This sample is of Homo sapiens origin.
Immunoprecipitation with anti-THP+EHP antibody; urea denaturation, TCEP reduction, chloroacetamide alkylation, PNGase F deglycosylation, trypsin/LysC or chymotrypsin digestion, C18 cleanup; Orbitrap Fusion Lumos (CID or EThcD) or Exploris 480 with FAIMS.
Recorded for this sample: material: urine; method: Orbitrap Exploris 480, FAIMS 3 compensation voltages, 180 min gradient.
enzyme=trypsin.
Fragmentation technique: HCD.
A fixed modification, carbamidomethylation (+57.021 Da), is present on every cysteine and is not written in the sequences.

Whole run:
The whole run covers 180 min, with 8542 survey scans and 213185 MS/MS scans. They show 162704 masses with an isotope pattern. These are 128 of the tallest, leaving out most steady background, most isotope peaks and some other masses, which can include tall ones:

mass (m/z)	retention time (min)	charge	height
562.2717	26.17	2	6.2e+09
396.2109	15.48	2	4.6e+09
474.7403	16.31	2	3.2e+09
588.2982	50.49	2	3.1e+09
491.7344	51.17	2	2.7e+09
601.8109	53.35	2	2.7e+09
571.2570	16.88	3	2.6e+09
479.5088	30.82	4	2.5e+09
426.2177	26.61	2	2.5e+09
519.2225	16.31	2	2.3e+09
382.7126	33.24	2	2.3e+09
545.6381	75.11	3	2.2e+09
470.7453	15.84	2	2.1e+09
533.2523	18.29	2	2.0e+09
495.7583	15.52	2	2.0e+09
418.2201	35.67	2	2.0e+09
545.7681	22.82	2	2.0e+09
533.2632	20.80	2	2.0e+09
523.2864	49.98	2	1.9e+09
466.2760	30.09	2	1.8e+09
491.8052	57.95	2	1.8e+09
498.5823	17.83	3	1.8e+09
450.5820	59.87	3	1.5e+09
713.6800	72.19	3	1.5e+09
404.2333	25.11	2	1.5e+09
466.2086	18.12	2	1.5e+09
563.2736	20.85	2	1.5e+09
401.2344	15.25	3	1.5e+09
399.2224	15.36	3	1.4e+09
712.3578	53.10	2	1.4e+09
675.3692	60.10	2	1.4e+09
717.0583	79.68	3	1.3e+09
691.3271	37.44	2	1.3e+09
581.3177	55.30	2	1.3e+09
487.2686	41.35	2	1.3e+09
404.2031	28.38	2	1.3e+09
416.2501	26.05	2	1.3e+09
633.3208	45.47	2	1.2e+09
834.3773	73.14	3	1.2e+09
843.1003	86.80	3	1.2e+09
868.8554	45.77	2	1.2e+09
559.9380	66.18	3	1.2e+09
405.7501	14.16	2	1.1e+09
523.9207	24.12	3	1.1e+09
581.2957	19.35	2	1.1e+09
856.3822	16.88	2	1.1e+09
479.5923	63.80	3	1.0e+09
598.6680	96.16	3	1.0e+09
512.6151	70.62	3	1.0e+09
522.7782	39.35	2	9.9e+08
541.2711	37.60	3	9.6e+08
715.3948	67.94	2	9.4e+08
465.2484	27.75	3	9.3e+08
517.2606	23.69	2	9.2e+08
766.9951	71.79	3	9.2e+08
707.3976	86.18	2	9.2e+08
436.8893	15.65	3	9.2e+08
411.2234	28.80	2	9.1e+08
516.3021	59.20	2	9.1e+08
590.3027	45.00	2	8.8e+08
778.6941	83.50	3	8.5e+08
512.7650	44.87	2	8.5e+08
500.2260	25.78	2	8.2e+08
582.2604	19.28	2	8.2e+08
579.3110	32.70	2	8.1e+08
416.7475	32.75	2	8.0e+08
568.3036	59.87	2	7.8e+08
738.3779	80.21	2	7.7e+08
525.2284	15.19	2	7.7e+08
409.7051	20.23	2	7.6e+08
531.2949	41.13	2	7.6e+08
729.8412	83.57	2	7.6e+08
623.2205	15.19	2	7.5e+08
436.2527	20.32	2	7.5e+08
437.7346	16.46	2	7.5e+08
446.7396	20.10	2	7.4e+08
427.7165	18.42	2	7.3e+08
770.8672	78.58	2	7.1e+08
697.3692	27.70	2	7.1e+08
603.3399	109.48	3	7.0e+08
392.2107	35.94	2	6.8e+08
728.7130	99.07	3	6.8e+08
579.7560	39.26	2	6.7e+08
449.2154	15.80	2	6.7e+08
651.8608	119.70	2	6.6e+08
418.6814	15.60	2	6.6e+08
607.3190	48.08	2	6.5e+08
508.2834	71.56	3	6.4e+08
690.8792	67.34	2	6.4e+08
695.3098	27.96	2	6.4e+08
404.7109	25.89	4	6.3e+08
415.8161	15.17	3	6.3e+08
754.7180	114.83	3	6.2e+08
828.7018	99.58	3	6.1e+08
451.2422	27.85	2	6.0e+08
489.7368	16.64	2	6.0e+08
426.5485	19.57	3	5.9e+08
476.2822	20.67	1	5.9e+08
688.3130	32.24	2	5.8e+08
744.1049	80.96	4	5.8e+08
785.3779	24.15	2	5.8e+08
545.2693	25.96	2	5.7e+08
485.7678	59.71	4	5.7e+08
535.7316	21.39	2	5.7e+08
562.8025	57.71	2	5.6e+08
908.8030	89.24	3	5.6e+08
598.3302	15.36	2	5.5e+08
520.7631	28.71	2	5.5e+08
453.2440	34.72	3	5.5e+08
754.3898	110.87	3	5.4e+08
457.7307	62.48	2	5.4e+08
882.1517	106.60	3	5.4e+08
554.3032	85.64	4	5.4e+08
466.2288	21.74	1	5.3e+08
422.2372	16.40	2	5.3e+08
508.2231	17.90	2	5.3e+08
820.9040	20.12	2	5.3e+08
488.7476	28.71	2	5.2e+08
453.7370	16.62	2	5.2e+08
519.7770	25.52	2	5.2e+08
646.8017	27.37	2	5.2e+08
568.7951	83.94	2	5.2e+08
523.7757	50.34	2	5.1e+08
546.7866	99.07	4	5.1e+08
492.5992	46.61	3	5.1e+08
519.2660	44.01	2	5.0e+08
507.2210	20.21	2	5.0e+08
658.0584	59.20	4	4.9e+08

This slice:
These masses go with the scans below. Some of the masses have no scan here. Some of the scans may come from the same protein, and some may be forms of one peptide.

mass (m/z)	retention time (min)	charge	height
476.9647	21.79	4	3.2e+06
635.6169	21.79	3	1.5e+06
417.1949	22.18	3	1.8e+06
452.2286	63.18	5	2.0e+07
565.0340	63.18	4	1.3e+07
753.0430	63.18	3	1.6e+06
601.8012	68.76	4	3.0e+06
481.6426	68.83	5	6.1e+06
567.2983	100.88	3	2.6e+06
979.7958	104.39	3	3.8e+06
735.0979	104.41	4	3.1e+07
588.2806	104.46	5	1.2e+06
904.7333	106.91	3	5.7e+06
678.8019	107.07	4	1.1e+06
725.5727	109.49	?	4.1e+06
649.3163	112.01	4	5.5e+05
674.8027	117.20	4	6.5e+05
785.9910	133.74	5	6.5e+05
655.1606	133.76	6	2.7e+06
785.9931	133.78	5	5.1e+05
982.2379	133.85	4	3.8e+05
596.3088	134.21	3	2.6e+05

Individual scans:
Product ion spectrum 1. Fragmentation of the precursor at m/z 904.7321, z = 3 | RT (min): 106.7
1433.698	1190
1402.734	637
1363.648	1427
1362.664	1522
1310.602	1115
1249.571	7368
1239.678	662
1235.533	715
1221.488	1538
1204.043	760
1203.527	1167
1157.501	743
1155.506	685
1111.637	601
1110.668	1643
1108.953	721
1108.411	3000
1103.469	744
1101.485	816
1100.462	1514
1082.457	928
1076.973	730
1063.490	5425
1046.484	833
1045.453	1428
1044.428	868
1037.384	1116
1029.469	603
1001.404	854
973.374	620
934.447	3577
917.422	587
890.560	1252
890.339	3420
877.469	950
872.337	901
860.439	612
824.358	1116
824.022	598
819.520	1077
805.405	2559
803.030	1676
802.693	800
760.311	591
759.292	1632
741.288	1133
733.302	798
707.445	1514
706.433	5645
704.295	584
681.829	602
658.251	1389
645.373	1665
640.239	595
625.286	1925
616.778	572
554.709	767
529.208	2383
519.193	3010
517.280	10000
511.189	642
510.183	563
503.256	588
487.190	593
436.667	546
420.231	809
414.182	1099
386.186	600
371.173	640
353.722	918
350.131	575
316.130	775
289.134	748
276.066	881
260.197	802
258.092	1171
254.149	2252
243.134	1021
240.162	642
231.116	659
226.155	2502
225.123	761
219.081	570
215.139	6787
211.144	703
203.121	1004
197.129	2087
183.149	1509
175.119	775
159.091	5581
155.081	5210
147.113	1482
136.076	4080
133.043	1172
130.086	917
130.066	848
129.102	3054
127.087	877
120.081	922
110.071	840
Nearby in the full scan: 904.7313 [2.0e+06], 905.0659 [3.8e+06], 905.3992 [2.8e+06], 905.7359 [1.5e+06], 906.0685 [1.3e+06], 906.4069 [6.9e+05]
Peptide: ELPGVCN[+0.9840]ETMM[+15.9949]ALWEECKPCLK (0.45) or ELPGVCN[+0.9840]ETM[+15.9949]MALWEECKPCLK (0.40) or ELP[+15.9949]GVCN[+0.9840]ETMMALWEECKPCLK (0.05)
Positional isomers that this scan does not fully resolve.
From: Clusterin (CLU, P10909)
Assigned peaks (best match): y4+ at 517.280, y9+ at 1249.571, a2+ at 215.139, Imm-W at 159.091, y8+ at 1063.490, y7+ at 934.447, y1-H2O+ at 129.102, y6+ at 805.405, int. PGVCN[+0.9840] at 529.208, int. PGV at 254.149, y9++ at 625.286, y5+ at 645.373, y10+ at 1362.664, y1+ at 147.113, int. PGVCN[+0.9840]E at 658.251, y11+ at 1433.698, Imm-C(cam) at 133.043, y20-CH4SO++ at 1203.527, y20+++ 13C at 824.358, int. PGVC at 414.182, b2+ at 243.134, y1-NH3+ at 130.086, y3+ at 420.231, y2+ at 260.197, b2-H2O+ at 225.123, y17++ at 1108.953, y20++ at 1235.533, int. PCL at 371.173, y10++ at 681.829, int. CKP at 386.186, y20+++ at 824.022, y7-NH3+ at 917.422, y9-NH3++ at 616.778

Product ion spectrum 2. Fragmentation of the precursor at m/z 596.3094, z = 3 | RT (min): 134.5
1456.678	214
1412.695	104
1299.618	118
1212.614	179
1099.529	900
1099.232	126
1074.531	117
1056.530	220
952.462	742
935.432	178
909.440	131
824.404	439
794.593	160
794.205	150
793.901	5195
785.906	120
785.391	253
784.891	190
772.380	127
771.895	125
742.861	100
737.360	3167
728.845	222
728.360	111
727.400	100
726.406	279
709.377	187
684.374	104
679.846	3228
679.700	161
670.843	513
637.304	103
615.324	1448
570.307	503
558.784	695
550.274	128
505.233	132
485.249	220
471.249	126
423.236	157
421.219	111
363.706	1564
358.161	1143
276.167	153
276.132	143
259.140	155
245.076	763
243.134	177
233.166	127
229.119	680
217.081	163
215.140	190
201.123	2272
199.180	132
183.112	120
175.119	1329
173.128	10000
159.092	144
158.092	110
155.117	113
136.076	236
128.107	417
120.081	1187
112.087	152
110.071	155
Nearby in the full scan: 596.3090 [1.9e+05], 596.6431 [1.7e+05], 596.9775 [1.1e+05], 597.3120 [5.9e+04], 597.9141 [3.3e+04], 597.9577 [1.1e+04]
Peptide: SIIDELFQDRFFTR (0.99)
From: Clusterin (CLU, P10909)
Assigned peaks: a2+ at 173.128, y12++ at 793.901, y10++ at 679.846, y11++ at 737.360, b2+ at 201.123, y5++ at 363.706, y9++ at 615.324, y1+ at 175.119, Imm-F at 120.081, int. IDE at 358.161, y8-NH3+ at 1099.529, int. DE at 245.076, y7-NH3+ at 952.462, y8++ at 558.784, int. ID at 229.119, y10-H2O++ at 670.843, y4+ at 570.307, y6-NH3+ at 824.404, y5+ at 726.406, y12-NH3++ at 785.391, y11-NH3++ at 728.845, y7++ at 485.249, y11-NH3+ at 1456.678, int. EL-CO at 215.140, y12-H2O++ at 784.891, y5-NH3+ at 709.377, y9-NH3+ at 1212.614, int. EL at 243.134, int. DE-CO at 217.081, y3+ at 423.236, y2-NH3+ at 259.140, y2+ at 276.167, Imm-R-NH3 at 112.087, int. FQ at 276.132, int. DELF at 505.233, y8-NH3++ at 550.274, b2-H2O+ at 183.112, y11-H2O++ at 728.360, y6++ at 421.219, y1-NH3+ at 158.092

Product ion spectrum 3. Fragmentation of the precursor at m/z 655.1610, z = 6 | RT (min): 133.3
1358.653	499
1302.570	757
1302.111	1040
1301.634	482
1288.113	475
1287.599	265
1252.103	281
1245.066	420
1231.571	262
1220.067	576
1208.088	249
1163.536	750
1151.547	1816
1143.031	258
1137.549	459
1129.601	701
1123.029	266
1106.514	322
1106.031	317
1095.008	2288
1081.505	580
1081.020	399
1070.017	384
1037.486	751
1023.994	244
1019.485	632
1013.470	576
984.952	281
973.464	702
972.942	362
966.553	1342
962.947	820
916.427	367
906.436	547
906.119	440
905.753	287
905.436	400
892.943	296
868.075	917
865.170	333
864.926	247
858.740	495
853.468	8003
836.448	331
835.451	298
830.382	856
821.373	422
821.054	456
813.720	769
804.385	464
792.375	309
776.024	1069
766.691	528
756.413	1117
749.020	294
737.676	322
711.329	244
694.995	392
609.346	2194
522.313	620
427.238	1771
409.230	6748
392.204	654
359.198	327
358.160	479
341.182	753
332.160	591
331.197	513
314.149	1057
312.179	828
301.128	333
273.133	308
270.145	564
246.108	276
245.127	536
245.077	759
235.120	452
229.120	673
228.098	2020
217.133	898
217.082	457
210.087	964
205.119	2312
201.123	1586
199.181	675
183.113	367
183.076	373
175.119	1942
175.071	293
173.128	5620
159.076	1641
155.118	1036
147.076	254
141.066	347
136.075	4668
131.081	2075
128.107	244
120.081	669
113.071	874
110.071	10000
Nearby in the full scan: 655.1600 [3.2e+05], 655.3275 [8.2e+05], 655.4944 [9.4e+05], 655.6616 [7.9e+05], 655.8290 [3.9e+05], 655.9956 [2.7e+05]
Peptide: ASSIIDELFQDRFFTREPQDTYHYLPFSLPHR (0.90)
From: Clusterin (CLU, P10909)
Assigned peaks: Imm-H at 110.071, y7+ at 853.468, y3+ at 409.230, int. SI-CO at 173.128, Imm-Y at 136.075, y3++ at 205.119, y5+ at 609.346, a2+ at 131.081, b3-H2O+ at 228.098, y1+ at 175.119, y7++ at 427.238, b2+ at 159.076, int. SI at 201.123, y8+ at 966.553, y6+ at 756.413, int. PFS-H2O at 314.149, int. PF-CO at 217.133, y2+ at 312.179, int. DE at 245.077, b4-H2O+ at 341.182, int. ID at 229.120, Imm-F at 120.081, y3-NH3+ at 392.204, y4+ at 522.313, int. PFS at 332.160, int. PF at 245.127, b12-NH3+ at 1358.653, int. IDE at 358.160, int. DT at 217.082, int. PH at 235.120, y17-NH3++ at 1070.017, int. SI-H2O at 183.113, b2-H2O+ at 141.066, int. YH at 301.128, y7-NH3+ at 836.448, int. YH-CO at 273.133, y7-H2O+ at 835.451, int. SS at 175.071, b3+ at 246.108, int. SS-CO at 147.076

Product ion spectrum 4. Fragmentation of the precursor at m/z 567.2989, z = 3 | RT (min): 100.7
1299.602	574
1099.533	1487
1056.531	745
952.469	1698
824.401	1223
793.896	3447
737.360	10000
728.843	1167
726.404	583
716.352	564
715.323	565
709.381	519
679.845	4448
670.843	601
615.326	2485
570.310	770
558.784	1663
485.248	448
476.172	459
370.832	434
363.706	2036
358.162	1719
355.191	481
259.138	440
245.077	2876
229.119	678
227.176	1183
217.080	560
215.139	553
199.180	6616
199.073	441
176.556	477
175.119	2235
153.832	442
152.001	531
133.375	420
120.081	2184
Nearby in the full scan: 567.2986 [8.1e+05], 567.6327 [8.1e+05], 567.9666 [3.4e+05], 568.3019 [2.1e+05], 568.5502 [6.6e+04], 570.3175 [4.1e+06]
Relative to scan 2, this peptide measures about 87.03 Da lighter. The peaks in common include that scan's y5+, y5++, y7++, y8++, y9++, y10++, y11++ and y12++.
Peptide: IIDELFQDRFFTR (0.99)
From: Clusterin (CLU, P10909)
Assigned peaks: y11++ at 737.360, a2+ at 199.180, y10++ at 679.845, y12++ at 793.896, int. DE at 245.077, y9++ at 615.326, y1+ at 175.119, Imm-F at 120.081, y5++ at 363.706, int. IDE at 358.162, y7-NH3+ at 952.469, y8++ at 558.784, y8-NH3+ at 1099.533, y6-NH3+ at 824.401, b2+ at 227.176, y11-NH3++ at 728.843, y4+ at 570.310, int. ID at 229.119, y10-H2O++ at 670.843, y5+ at 726.404, int. DE-CO at 217.080, y5-NH3+ at 709.381, y5-NH3++ at 355.191, y7++ at 485.248, y2-NH3+ at 259.138

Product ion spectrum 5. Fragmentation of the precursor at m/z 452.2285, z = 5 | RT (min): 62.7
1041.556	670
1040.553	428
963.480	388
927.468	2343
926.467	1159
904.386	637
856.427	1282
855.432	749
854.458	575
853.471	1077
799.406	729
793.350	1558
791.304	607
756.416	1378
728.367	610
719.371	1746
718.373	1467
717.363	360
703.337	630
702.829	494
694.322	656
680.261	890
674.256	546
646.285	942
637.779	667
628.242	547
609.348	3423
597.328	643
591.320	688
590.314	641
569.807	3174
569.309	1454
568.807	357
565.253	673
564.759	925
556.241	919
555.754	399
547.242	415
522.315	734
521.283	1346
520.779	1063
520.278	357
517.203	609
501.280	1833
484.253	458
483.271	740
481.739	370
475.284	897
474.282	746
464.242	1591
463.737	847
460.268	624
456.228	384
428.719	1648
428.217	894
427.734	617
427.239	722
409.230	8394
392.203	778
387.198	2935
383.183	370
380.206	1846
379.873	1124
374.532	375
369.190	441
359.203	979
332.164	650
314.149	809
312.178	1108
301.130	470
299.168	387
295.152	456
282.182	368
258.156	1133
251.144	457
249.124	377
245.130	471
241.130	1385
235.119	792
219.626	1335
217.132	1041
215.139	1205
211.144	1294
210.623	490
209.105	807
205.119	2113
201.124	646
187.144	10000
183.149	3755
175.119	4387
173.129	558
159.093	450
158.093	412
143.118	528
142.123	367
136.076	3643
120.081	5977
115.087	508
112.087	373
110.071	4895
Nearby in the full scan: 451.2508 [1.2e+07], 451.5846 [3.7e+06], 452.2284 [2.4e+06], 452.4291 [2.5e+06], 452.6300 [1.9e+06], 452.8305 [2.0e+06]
Relative to scan 3, the neutral mass is about 1668.82 Da lighter. Shared peaks include that scan's y2+, y3+, y3++, y4+, y5+, y6+, y7+ and y7++.
Peptide: TREPQDTYHYLPFSLPHR (0.99)
From: Clusterin (CLU, P10909)
Assigned peaks: y3+ at 409.230, Imm-F at 120.081, Imm-H at 110.071, y1+ at 175.119, int. LP-CO at 183.149, Imm-Y at 136.076, y5+ at 609.348, b3+ at 387.198, y3++ at 205.119, y17+++ at 719.371, b2-NH3+ at 241.130, y6+ at 756.416, int. LP at 211.144, b2+ at 258.156, y2+ at 312.178, y7+ at 853.471, int. PF-CO at 217.132, a3+ at 359.203, b10++ at 646.285, b9++ at 564.759, b9-NH3++ at 556.241, int. PH at 235.119, y3-NH3+ at 392.203, y4+ at 522.315, y7++ at 427.239, b10-NH3++ at 637.779, b11-NH3++ at 694.322, int. SL at 201.124, b11++ 13C at 703.337, int. DTYH at 517.203, int. SL-CO at 173.129, b11++ at 702.829, int. PF at 245.130, int. YH at 301.130, b4+ at 484.253, y2-NH3+ at 295.152, b3-H2O+ at 369.190, y1-NH3+ at 158.093, b9-H2O++ at 555.754, Imm-R-NH3 at 112.087

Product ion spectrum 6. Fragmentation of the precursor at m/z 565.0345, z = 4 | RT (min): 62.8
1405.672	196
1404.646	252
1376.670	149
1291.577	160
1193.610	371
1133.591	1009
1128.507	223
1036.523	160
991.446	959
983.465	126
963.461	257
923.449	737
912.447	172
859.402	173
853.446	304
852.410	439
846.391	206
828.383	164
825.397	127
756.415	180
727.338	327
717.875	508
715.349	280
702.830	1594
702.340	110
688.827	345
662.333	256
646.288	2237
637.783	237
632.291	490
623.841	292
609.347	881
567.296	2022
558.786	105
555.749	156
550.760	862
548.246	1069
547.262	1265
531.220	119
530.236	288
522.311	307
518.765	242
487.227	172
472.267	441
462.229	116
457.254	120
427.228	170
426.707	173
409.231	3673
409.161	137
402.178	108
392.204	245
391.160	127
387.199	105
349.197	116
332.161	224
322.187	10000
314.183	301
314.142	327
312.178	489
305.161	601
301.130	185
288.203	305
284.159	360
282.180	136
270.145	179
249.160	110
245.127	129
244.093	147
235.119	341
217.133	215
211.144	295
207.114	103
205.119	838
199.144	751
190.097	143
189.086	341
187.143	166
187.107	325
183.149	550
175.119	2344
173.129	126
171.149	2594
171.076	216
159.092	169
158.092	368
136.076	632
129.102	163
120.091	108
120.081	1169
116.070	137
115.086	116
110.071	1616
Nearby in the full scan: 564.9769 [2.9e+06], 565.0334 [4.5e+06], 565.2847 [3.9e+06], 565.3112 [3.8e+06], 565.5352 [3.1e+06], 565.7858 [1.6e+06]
Same neutral mass as scan 5, at another charge and at about the same time. Recurring here: scan 5's b11++, y1+, y2+, y3+, y3++, y4+, y5+ and y6+.
Peptide: TREPQDTYHYLPFSLPHR (0.99)
From: Clusterin (CLU, P10909)
Assigned peaks: y3+ at 409.231, y1+ at 175.119, b10++ at 646.288, Imm-H at 110.071, b11++ at 702.830, Imm-F at 120.081, b8+ at 991.446, y5+ at 609.347, y3++ at 205.119, Imm-Y at 136.076, y2+ at 312.178, y1-NH3+ at 158.092, b6+ at 727.338, y4+ at 522.311, b11+ at 1404.646, y3-NH3+ at 392.204, int. PFS at 332.161, b9+ at 1128.507, y6+ at 756.415, b14-H2O++ at 859.402, b8-H2O++ at 487.227, b7+ at 828.383, b10+ at 1291.577, b9-H2O++ at 555.749, int. TYH at 402.178, b3+ at 387.199

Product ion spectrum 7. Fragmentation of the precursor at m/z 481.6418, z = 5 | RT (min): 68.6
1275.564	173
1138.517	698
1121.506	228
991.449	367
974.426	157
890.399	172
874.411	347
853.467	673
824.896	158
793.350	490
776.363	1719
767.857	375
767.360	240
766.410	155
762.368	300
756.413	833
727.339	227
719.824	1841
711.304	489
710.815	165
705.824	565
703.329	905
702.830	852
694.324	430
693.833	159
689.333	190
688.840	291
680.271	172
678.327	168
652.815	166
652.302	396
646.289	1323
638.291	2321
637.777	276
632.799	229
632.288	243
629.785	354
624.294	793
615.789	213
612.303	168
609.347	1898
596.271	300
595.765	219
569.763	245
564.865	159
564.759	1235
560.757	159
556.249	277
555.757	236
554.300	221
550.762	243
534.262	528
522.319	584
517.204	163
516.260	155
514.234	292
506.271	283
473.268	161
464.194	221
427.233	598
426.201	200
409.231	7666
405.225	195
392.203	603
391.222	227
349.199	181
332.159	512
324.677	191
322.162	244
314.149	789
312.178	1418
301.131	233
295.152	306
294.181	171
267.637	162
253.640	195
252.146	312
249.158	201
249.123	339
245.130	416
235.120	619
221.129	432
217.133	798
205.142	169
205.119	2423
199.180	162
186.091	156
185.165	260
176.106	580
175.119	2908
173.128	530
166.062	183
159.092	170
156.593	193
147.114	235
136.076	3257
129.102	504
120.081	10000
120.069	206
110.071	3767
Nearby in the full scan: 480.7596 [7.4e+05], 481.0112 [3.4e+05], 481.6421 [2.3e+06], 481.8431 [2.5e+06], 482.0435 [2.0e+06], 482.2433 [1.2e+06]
Against scan 6, the neutral mass is about 147.06 Da heavier. Recurring here: that scan's y1+, y2+, y3+, y3++, y4+, y5+ and y6+. Shifted by that mass, divided by the ion's charge: scan 6's b3+ to 534.262 (b4+ here), b6+ to 874.411 (b7+ here), b8+ to 1138.517 (b9+ here), b9+ to 1275.564 (b10+ here), b10++ to 719.824 (b11++ here).
Peptide: FTREPQDTYHYLPFSLPHR (0.99)
From: Clusterin (CLU, P10909)
Assigned peaks: Imm-F at 120.081, y3+ at 409.231, Imm-H at 110.071, Imm-Y at 136.076, y1+ at 175.119, y3++ at 205.119, b10++ at 638.291, y5+ at 609.347, b11++ at 719.824, b12++ at 776.363, y2+ at 312.178, y6+ at 756.413, int. PF-CO at 217.133, int. PFS-H2O at 314.149, b9+ at 1138.517, y7+ at 853.467, int. PH at 235.120, y3-NH3+ at 392.203, y7++ at 427.233, y4+ at 522.319, b4+ at 534.262, int. PFS at 332.159, b11-NH3++ at 711.304, a2+ at 221.129, int. PF at 245.130, b12-NH3++ at 767.857, b10-NH3++ at 629.785, b7+ at 874.411, b2+ at 249.123, y2-NH3+ at 295.152, a4+ at 506.271, b9++ at 569.763, b12-H2O++ at 767.360, int. YH at 301.131, y3-H2O+ at 391.222, int. YHY at 464.194, b3+ at 405.225, y2++ at 156.593, b10+ at 1275.564, b11-H2O++ at 710.815, int. DTYH at 517.204, b4++ at 267.637, b9-H2O++ at 560.757, b13++ at 824.896, b4-H2O+ at 516.260

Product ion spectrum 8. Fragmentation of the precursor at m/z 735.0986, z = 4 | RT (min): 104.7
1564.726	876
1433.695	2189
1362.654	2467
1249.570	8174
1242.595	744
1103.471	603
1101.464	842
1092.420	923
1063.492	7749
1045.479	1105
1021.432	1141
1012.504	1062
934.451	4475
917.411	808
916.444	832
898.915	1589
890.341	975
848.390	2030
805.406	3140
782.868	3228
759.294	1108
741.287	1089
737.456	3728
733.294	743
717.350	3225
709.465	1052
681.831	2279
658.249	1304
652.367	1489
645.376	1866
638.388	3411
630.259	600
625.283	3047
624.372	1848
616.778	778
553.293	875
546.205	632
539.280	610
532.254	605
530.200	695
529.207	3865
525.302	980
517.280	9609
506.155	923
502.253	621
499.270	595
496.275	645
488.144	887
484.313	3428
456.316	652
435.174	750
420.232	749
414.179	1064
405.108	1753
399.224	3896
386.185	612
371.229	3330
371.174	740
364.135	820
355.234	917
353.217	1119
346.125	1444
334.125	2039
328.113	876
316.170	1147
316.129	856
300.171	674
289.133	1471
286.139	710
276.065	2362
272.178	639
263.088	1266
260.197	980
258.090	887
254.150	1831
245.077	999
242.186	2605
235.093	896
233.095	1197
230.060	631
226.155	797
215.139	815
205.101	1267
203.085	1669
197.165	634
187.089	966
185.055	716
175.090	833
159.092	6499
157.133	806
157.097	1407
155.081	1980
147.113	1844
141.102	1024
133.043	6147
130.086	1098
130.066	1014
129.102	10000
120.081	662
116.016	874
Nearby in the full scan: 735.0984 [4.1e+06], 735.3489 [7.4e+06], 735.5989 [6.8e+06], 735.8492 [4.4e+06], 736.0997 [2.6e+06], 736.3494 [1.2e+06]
Peptide: LKELPGVCN[+0.9840]ETMMALWEECKPCLK (0.98)
From: Clusterin (CLU, P10909)
Assigned peaks: y1-H2O+ at 129.102, y4+ at 517.280, y9+ at 1249.570, y8+ at 1063.492, Imm-W at 159.092, Imm-C(cam) at 133.043, y7+ at 934.451, int. PGVCN[+0.9840] at 529.207, b7+ at 737.456, b4+ at 484.313, b6+ at 638.388, b3+ at 371.229, y12++ at 782.868, y11++ at 717.350, y6+ at 805.406, y9++ at 625.283, b2+ at 242.186, y10+ at 1362.654, int. CN[+0.9840] at 276.065, y10++ at 681.831, y11+ at 1433.695, int. MMA at 334.125, y13++ at 848.390, int. PG at 155.081, y5+ at 645.376, y1+ at 147.113, int. PGV at 254.150, int. CN[+0.9840]E at 405.108, int. MA at 203.085, y14++ at 898.915, int. CK at 289.133, int. N[+0.9840]ET at 346.125, int. GV at 157.097, int. PGVCN[+0.9840]E at 658.249, int. TM-CO at 205.101, int. MM at 263.088, int. TM at 233.095, int. MAL at 316.170, b3-H2O+ at 353.217, y8-H2O+ at 1045.479, y1-NH3+ at 130.086, int. PGVC at 414.179, b9+ at 1012.504, a7+ at 709.465, int. N[+0.9840]E at 245.077, y2+ at 260.197, int. CN[+0.9840]ET at 506.155, int. MM-CO at 235.093, int. PC at 258.090, int. N[+0.9840]ET-H2O at 328.113, y12+ at 1564.726, int. WE at 316.129, int. MA-CO at 175.090, y7-H2O+ at 916.444, int. TMM at 364.135, int. KP at 226.155, y9-NH3++ at 616.778, int. TMMA at 435.174, y3+ at 420.232, b11+ at 1242.595, int. PCL at 371.174, int. LW at 300.171, a4+ at 456.316, int. LW-CO at 272.178, int. CKP at 386.185, y8++ at 532.254, y4-H2O+ at 499.270

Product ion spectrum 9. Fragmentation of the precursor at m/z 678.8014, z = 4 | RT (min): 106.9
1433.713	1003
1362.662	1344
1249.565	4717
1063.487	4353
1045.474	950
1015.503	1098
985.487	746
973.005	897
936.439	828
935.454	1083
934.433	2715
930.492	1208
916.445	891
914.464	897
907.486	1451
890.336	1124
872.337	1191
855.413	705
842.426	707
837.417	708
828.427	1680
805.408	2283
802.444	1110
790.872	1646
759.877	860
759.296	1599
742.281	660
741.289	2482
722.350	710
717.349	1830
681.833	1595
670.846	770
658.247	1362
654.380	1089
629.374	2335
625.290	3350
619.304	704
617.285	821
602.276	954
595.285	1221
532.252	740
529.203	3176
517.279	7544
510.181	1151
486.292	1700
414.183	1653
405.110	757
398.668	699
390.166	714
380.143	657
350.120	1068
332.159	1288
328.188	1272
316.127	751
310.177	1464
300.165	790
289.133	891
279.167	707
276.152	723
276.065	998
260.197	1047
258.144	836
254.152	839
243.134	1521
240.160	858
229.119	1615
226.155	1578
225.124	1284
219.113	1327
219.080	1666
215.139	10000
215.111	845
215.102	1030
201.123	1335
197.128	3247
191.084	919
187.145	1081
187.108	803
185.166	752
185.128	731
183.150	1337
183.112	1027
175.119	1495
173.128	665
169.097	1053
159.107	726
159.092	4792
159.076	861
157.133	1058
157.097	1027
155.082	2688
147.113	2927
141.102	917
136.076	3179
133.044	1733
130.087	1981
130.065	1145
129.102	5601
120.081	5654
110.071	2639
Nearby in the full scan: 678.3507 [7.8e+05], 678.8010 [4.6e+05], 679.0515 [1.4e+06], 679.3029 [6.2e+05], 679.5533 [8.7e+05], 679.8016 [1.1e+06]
Against scan 8, this peptide measures about 225.19 Da lighter. The peaks in common include scan 8's y8+, y8++, y9+, y9++, y10+, y10++, y11+ and y11++.
Peptide: ELPGVCN[+0.9840]ETMM[+15.9949]ALWEECKPCLK (0.90)
From: Clusterin (CLU, P10909)
Assigned peaks: a2+ at 215.139, y4+ at 517.279, y1-H2O+ at 129.102, Imm-W at 159.092, y9+ at 1249.565, y8+ at 1063.487, y9++ at 625.290, y1+ at 147.113, y7+ at 934.433, y6+ at 805.408, y1-NH3+ at 130.087, y11++ at 717.349, Imm-C(cam) at 133.044, int. PGVC at 414.183, y12++ at 790.872, y10++ at 681.833, b2+ at 243.134, int. PGVCN[+0.9840]E at 658.247, y10+ at 1362.662, b2-H2O+ at 225.124, int. MM[+15.9949]A at 350.120, y2+ at 260.197, y11+ at 1433.713, y8-H2O+ at 1045.474, y7-H2O+ at 916.445, int. PGV at 254.152, int. CN[+0.9840]E at 405.110, y8++ at 532.252

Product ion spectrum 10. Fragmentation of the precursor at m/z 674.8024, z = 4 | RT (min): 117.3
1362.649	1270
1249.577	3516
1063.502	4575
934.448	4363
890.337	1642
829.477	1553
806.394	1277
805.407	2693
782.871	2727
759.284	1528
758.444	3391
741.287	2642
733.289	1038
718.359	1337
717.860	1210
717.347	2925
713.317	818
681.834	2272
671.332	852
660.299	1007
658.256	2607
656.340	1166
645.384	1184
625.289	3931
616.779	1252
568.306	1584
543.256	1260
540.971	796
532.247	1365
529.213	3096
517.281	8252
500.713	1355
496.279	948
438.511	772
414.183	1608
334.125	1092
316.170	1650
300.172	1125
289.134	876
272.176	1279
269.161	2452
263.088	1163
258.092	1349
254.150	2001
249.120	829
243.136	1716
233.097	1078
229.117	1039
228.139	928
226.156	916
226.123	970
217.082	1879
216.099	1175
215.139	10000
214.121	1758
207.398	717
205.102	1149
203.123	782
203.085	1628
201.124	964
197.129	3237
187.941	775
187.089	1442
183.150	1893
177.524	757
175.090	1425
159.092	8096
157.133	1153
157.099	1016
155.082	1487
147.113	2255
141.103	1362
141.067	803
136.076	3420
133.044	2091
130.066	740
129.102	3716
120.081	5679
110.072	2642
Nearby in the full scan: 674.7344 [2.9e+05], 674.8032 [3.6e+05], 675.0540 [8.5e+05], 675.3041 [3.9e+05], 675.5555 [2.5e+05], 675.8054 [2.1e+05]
Compared with scan 9, the neutral mass is about 16.00 Da lighter. Shared peaks include that scan's y7+, y8+, y8++, y9+, y9++, y10+, y10++ and y11++. Shifted by that mass, divided by the ion's charge: that scan's y12++ to 782.871.
Peptide: ELPGVCN[+0.9840]ETMMALWEECKPCLK (0.90)
From: Clusterin (CLU, P10909)
Assigned peaks: a2+ at 215.139, y4+ at 517.281, Imm-W at 159.092, y8+ at 1063.502, y7+ at 934.448, y9++ at 625.289, y1-H2O+ at 129.102, y9+ at 1249.577, y11++ at 717.347, y12++ at 782.871, y6+ at 805.407, int. PGVCN[+0.9840]E at 658.256, y10++ at 681.834, y1+ at 147.113, Imm-C(cam) at 133.044, int. PGV at 254.150, b2+ at 243.136, int. MAL at 316.170, int. MA at 203.085, int. PGVC at 414.183, int. PG at 155.082, int. MA-CO at 175.090, y8++ at 532.247, int. PC at 258.092, int. LW-CO at 272.176, y10+ at 1362.649, y9-NH3++ at 616.779, y5+ at 645.384, int. MM at 263.088, int. TM-CO at 205.102, int. LW at 300.172, int. MMA at 334.125, int. TM at 233.097, int. GV at 157.099, b5+ at 496.279, int. KP at 226.156, int. CK at 289.134

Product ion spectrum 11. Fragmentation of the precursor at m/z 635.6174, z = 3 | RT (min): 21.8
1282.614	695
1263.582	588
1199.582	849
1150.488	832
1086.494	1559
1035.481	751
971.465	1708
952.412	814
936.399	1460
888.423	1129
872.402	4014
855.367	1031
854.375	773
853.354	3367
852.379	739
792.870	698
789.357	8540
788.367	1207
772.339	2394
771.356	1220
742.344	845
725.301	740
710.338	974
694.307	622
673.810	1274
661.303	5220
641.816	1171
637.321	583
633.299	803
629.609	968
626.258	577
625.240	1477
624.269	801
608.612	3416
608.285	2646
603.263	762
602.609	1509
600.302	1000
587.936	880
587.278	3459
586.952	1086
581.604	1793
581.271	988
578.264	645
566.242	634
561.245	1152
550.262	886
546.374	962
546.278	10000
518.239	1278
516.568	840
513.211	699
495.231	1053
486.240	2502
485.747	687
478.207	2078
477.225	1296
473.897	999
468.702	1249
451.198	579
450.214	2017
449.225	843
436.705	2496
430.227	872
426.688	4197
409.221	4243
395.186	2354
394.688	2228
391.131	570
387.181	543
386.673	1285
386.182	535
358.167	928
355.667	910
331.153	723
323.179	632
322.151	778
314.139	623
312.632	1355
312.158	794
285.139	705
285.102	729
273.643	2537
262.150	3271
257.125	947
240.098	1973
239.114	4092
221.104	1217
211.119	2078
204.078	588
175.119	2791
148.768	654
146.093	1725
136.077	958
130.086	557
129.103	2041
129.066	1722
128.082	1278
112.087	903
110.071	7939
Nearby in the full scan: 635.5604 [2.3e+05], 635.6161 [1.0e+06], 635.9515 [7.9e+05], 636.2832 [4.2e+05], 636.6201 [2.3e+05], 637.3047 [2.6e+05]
Peptide: QQTHM[+15.9949]LDVM[+15.9949]QDHFSR (0.99)
From: Clusterin (CLU, P10909)
Assigned peaks: y4+ at 546.278, y6+ at 789.357, Imm-H at 110.071, y5+ at 661.303, y3+ at 409.221, b7-H2O++ at 426.688, b2-H2O+ at 239.114, y7-CH4SO+ at 872.402, b7-NH3+ at 853.354, y2+ at 262.150, y1+ at 175.119, y4++ at 273.643, y8-CH4SO++ at 486.240, y7-CH4SO++ at 436.705, y6-NH3+ at 772.339, y6++ at 395.186, b4-NH3+ at 478.207, b2-NH3+ at 240.098, y8-CH4SO+ at 971.465, y9-CH4SO+ at 1086.494, b5-NH3+ at 625.240, y7+ at 936.399, b5-H2O++ at 312.632, b4-H2O+ at 477.225, y6-NH3++ at 386.673, y8++ at 518.239, y7++ at 468.702, y6-H2O+ at 771.356, b4+ at 495.231, precursor-H2O+++ at 629.609, b2+ at 257.125, b3+ at 358.167, Imm-R-NH3 at 112.087, y10-CH4SO+ at 1199.582, y9+ at 1150.488, b8-NH3+ at 952.412, y5-H2O++ at 322.151, y8+ at 1035.481, b7-H2O+ at 852.379, int. HM[+15.9949] at 285.102, y5++ at 331.153, int. HM[+15.9949]LD at 513.211, b5-CH4SO+ at 578.264, y10+ at 1263.582, int. M[+15.9949]QD at 391.131, y6-H2O++ at 386.182

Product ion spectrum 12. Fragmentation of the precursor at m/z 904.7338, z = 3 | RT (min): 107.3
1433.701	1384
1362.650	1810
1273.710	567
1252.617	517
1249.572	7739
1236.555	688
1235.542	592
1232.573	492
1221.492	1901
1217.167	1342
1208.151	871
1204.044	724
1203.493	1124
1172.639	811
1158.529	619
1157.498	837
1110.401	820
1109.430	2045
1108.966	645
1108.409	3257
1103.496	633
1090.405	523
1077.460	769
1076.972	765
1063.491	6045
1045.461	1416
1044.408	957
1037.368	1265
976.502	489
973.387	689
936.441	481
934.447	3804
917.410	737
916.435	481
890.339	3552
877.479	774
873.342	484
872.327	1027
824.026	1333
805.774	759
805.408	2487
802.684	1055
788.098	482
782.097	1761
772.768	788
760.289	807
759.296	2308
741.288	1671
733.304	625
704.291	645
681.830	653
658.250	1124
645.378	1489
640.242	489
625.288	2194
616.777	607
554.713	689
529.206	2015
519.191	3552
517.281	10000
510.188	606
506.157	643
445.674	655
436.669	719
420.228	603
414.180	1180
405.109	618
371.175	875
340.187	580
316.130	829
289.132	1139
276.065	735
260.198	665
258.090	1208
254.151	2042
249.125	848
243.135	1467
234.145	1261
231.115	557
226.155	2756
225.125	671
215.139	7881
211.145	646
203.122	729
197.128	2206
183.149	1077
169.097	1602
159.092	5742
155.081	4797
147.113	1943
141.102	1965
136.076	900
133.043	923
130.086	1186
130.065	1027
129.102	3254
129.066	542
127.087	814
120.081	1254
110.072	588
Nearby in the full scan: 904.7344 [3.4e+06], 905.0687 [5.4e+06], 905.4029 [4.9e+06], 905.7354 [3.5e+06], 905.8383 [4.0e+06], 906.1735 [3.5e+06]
The same neutral mass as scan 9, at another charge and at about the same time. The peaks in common include scan 9's y6+, y7+, y8+, y9+, y9++, y10+, y10++ and y11+.
Peptide: ELPGVCN[+0.9840]ETMM[+15.9949]ALWEECKPCLK (0.90)
From: Clusterin (CLU, P10909)
Assigned peaks: y4+ at 517.281, a2+ at 215.139, y9+ at 1249.572, y8+ at 1063.491, Imm-W at 159.092, int. PG at 155.081, y7+ at 934.447, y1-H2O+ at 129.102, int. KP at 226.155, y6+ at 805.408, y9++ at 625.288, int. PGV at 254.151, int. PGVCN[+0.9840] at 529.206, y1+ at 147.113, y10+ at 1362.650, y5+ at 645.378, b2+ at 243.135, y11+ at 1433.701, y20+++ at 824.026, int. PC at 258.090, y1-NH3+ at 130.086, int. PGVC at 414.180, int. CK at 289.132, int. PGVCN[+0.9840]E at 658.250, int. LP-CO at 183.149, Imm-C(cam) at 133.043, int. PCL at 371.175, int. WE at 316.130, int. PG-CO at 127.087, y7-NH3+ at 917.410, int. CN[+0.9840] at 276.065, b2-H2O+ at 225.125, y2+ at 260.198, y10++ at 681.830, int. LP at 211.145, y17++ at 1108.966, int. CN[+0.9840]ET at 506.157, int. CN[+0.9840]E at 405.109, y9-NH3++ at 616.777, y3+ at 420.228, y20++ at 1235.542, b3+ at 340.187, y7-H2O+ at 916.435

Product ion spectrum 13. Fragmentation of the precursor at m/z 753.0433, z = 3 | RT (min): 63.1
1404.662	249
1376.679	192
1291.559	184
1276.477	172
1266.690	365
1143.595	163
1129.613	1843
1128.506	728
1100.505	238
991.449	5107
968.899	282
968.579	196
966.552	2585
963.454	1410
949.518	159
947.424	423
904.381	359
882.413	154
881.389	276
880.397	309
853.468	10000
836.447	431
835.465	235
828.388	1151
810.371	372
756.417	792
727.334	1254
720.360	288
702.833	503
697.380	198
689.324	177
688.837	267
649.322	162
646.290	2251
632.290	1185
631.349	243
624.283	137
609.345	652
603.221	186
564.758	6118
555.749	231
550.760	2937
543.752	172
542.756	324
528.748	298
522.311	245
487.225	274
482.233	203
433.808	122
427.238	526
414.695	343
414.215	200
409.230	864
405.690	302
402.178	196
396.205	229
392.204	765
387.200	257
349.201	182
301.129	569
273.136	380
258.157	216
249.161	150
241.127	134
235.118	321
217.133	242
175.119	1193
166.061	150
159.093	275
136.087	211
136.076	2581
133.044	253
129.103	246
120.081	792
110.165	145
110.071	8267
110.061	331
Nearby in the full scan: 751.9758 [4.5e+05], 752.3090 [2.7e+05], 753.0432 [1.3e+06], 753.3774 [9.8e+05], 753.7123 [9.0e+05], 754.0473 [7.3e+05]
Same neutral mass as scan 6, in a different charge state and at about the same time. The peaks in common include scan 6's b10++, b11+, b11++, y1+, y3+, y4+, y5+ and y6+.
Peptide: TREPQDTYHYLPFSLPHR (0.99)
From: Clusterin (CLU, P10909)
Assigned peaks: y7+ at 853.468, Imm-H at 110.071, b9++ at 564.758, b8+ at 991.449, y8+ at 966.552, Imm-Y at 136.076, b10++ at 646.290, y9+ at 1129.613, a8+ at 963.454, b6+ at 727.334, y1+ at 175.119, b7+ at 828.388, y3+ at 409.230, y6+ at 756.417, Imm-F at 120.081, y3-NH3+ at 392.204, b9+ at 1128.506, y5+ at 609.345, int. YH at 301.129, y7++ at 427.238, b11++ at 702.833, y7-NH3+ at 836.447, int. YH-CO at 273.136, b7-H2O+ at 810.371, b7++ at 414.695, int. PH at 235.118, b7-H2O++ at 405.690, b8-H2O++ at 487.225, b3+ at 387.200, b11+ at 1404.662, y4+ at 522.311, y7-H2O+ at 835.465, b9-H2O++ at 555.749, b2+ at 258.157, int. HYL at 414.215, int. TYH at 402.178, b10+ at 1291.559, y8-NH3+ at 949.518, b2-NH3+ at 241.127

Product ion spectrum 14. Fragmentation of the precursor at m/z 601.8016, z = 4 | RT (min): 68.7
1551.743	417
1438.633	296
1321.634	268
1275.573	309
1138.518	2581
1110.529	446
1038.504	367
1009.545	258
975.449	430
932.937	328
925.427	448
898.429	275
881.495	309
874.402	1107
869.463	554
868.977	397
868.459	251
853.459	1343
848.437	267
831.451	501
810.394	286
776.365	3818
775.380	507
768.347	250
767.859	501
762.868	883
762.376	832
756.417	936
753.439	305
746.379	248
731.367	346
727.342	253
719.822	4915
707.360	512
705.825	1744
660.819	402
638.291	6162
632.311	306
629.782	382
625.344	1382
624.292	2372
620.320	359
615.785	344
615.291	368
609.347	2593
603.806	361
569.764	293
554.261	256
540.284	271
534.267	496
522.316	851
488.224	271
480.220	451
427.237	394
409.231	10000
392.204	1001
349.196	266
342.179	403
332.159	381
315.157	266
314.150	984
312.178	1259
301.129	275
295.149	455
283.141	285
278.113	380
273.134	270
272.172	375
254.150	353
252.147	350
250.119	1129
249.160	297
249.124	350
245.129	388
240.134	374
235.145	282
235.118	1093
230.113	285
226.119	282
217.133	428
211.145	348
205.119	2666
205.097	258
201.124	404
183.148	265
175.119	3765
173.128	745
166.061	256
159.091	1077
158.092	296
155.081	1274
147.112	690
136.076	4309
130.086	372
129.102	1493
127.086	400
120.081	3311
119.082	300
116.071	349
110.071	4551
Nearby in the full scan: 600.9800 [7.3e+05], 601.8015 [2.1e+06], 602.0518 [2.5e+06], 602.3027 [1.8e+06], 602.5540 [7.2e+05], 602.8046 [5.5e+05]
The same neutral mass as scan 7, in a different charge state and at about the same time. Recurring here: that scan's y2+, y3+, y3++, y4+, y5+, y6+, y7+ and y7++.
Peptide: FTREPQDTYHYLPFSLPHR (0.99)
From: Clusterin (CLU, P10909)
Assigned peaks: y3+ at 409.231, b10++ at 638.291, b11++ at 719.822, Imm-H at 110.071, Imm-Y at 136.076, b12++ at 776.365, y1+ at 175.119, Imm-F at 120.081, y3++ at 205.119, y5+ at 609.347, b9+ at 1138.518, y7+ at 853.459, y2+ at 312.178, b7+ at 874.402, int. PH at 235.118, y3-NH3+ at 392.204, int. PFS-H2O at 314.150, y6+ at 756.417, y4+ at 522.316, int. SL-CO at 173.128, b12-NH3++ at 767.859, b4+ at 534.267, y2-NH3+ at 295.149, b11+++ at 480.220, b8+ at 975.449, int. PF-CO at 217.133, int. SL at 201.124, y7++ at 427.237, int. PF at 245.129, b10-NH3++ at 629.782, int. PFS at 332.159, b17-NH3++ at 1038.504, b2+ at 249.124, int. LP at 211.145, b15-H2O++ at 932.937, b10+ at 1275.573, y1-NH3+ at 158.092, b11+ at 1438.633, b9++ at 569.764, int. PQ at 226.119, b14++ at 898.429, int. YH at 301.129, b8++ at 488.224, int. YH-CO at 273.134, int. LP-CO at 183.148

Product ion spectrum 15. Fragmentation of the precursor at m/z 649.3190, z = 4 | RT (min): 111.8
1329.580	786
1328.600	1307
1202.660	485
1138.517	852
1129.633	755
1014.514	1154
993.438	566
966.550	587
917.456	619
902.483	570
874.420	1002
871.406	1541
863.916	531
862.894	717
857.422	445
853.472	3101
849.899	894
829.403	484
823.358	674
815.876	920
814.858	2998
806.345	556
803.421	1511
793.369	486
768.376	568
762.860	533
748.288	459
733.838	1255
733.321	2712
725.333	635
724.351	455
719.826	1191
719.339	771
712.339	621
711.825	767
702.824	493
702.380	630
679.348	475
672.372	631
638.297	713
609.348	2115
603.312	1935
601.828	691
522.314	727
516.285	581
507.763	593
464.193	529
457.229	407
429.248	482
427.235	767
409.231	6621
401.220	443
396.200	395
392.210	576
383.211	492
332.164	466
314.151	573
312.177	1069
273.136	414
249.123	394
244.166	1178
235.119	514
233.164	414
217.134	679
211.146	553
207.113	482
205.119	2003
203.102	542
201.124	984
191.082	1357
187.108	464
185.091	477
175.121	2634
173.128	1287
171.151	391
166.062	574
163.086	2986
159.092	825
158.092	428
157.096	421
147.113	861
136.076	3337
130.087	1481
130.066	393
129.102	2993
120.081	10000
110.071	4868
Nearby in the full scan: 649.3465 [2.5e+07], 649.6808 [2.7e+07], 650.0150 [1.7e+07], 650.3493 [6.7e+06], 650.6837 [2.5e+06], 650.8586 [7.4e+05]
Against scan 14, the neutral mass is about 190.07 Da heavier. Recurring here: that scan's y1+, y2+, y3+, y3++, y4+, y5+, y7+ and y7++. Shifted by that mass, divided by the ion's charge: scan 14's b4+ to 724.351 (b5+ here), b9+ to 1328.600 (b10+ here), b10++ to 733.321 (b11++ here), b11++ to 814.858 (b12++ here), b12++ to 871.406 (b13++ here).
Peptide: [+43.0058]-FFTREPQDTYHYLPFSLPHR (0.90)
From: Clusterin (CLU, P10909)
Assigned peaks: Imm-F at 120.081, y3+ at 409.231, Imm-H at 110.071, Imm-Y at 136.076, y7+ at 853.472, b12++ at 814.858, a1+ at 163.086, b11++ at 733.321, y1+ at 175.121, y5+ at 609.348, y3++ at 205.119, b13++ at 871.406, b1+ at 191.082, b10+ at 1328.600, int. SL-CO at 173.128, y2+ at 312.177, int. SL at 201.124, y7++ at 427.235, y9+ at 1129.633, y4+ at 522.314, b13-NH3++ at 862.894, y8+ at 966.550, y3-NH3+ at 392.210, int. PFS-H2O at 314.151, b12-NH3++ at 806.345, int. LP at 211.146, int. YHY at 464.193, int. PH at 235.119, int. PFS at 332.164, b5+ at 724.351, y1-NH3+ at 158.092, int. FT at 249.123

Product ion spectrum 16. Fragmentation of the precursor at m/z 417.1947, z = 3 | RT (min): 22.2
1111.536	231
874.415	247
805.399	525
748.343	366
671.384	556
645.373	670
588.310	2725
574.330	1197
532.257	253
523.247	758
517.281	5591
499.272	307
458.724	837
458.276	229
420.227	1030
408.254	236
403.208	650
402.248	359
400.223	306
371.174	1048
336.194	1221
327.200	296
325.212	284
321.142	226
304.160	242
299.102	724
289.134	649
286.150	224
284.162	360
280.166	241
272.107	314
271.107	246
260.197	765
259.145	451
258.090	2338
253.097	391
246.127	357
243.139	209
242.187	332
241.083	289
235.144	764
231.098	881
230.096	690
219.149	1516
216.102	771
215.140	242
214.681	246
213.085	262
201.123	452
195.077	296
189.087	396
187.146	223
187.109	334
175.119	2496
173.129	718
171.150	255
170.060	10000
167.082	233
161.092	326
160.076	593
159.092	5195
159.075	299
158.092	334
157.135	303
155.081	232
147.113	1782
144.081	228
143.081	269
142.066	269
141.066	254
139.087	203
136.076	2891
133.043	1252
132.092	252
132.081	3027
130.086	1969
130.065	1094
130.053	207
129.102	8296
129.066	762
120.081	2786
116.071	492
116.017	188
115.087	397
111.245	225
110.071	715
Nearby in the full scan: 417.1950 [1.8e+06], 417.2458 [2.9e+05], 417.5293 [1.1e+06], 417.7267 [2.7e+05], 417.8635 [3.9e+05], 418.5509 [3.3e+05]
Compared with scan 10, the neutral mass is about 1446.62 Da lighter. Recurring here: that scan's y1+, y4+, y5+, y6+ and y8++.
Peptide: WEECKPCLK (0.99)
From: Clusterin (CLU, P10909)
Assigned peaks: y1-H2O+ at 129.102, y4+ at 517.281, Imm-W at 159.092, y1-NH3+ at 130.086, y1+ at 147.113, Imm-C(cam) at 133.043, int. PCL at 371.174, y3+ at 420.227, y7-H2O++ at 458.724, y2+ at 260.197, y8-H2O++ at 523.247, y5+ at 645.373, y6++ at 403.208, y6+ at 805.399, y4++ at 259.145, y2-H2O+ at 242.187, y4-H2O+ at 499.272, y8++ at 532.257

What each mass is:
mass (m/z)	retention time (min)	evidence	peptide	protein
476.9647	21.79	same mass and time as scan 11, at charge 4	QQTHM[+15.9949]LDVM[+15.9949]QDHFSR	CLU
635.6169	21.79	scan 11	QQTHM[+15.9949]LDVM[+15.9949]QDHFSR	CLU
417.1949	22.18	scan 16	WEECKPCLK	CLU
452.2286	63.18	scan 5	TREPQDTYHYLPFSLPHR	CLU
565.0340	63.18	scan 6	TREPQDTYHYLPFSLPHR	CLU
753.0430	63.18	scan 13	TREPQDTYHYLPFSLPHR	CLU
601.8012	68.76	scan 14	FTREPQDTYHYLPFSLPHR	CLU
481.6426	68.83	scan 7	FTREPQDTYHYLPFSLPHR	CLU
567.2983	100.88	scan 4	IIDELFQDRFFTR	CLU
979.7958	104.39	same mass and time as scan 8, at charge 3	LKELPGVCN[+0.9840]ETMMALWEECKPCLK	CLU
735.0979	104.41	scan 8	LKELPGVCN[+0.9840]ETMMALWEECKPCLK	CLU
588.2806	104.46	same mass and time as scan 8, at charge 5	LKELPGVCN[+0.9840]ETMMALWEECKPCLK	CLU
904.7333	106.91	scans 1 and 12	ELPGVCN[+0.9840]ETMM[+15.9949]ALWEECKPCLK	CLU
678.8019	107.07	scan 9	ELPGVCN[+0.9840]ETMM[+15.9949]ALWEECKPCLK	CLU
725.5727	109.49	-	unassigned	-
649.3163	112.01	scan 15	[+43.0058]-FFTREPQDTYHYLPFSLPHR	CLU
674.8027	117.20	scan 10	ELPGVCN[+0.9840]ETMMALWEECKPCLK	CLU
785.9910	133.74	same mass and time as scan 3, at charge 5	ASSIIDELFQDRFFTREPQDTYHYLPFSLPHR	CLU
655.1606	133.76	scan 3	ASSIIDELFQDRFFTREPQDTYHYLPFSLPHR	CLU
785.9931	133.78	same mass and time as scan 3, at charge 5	ASSIIDELFQDRFFTREPQDTYHYLPFSLPHR	CLU
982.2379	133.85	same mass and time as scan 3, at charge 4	ASSIIDELFQDRFFTREPQDTYHYLPFSLPHR	CLU
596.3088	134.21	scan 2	SIIDELFQDRFFTR	CLU

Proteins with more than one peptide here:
- Scans 1, 2, 3, 4, 5, 6, 7, 8, 9, 10, 11, 12, 13, 14, 15 and 16: 10 peptides of Clusterin (CLU, P10909). These scans cover residues 95-118 and 168-214 of its 449 residues.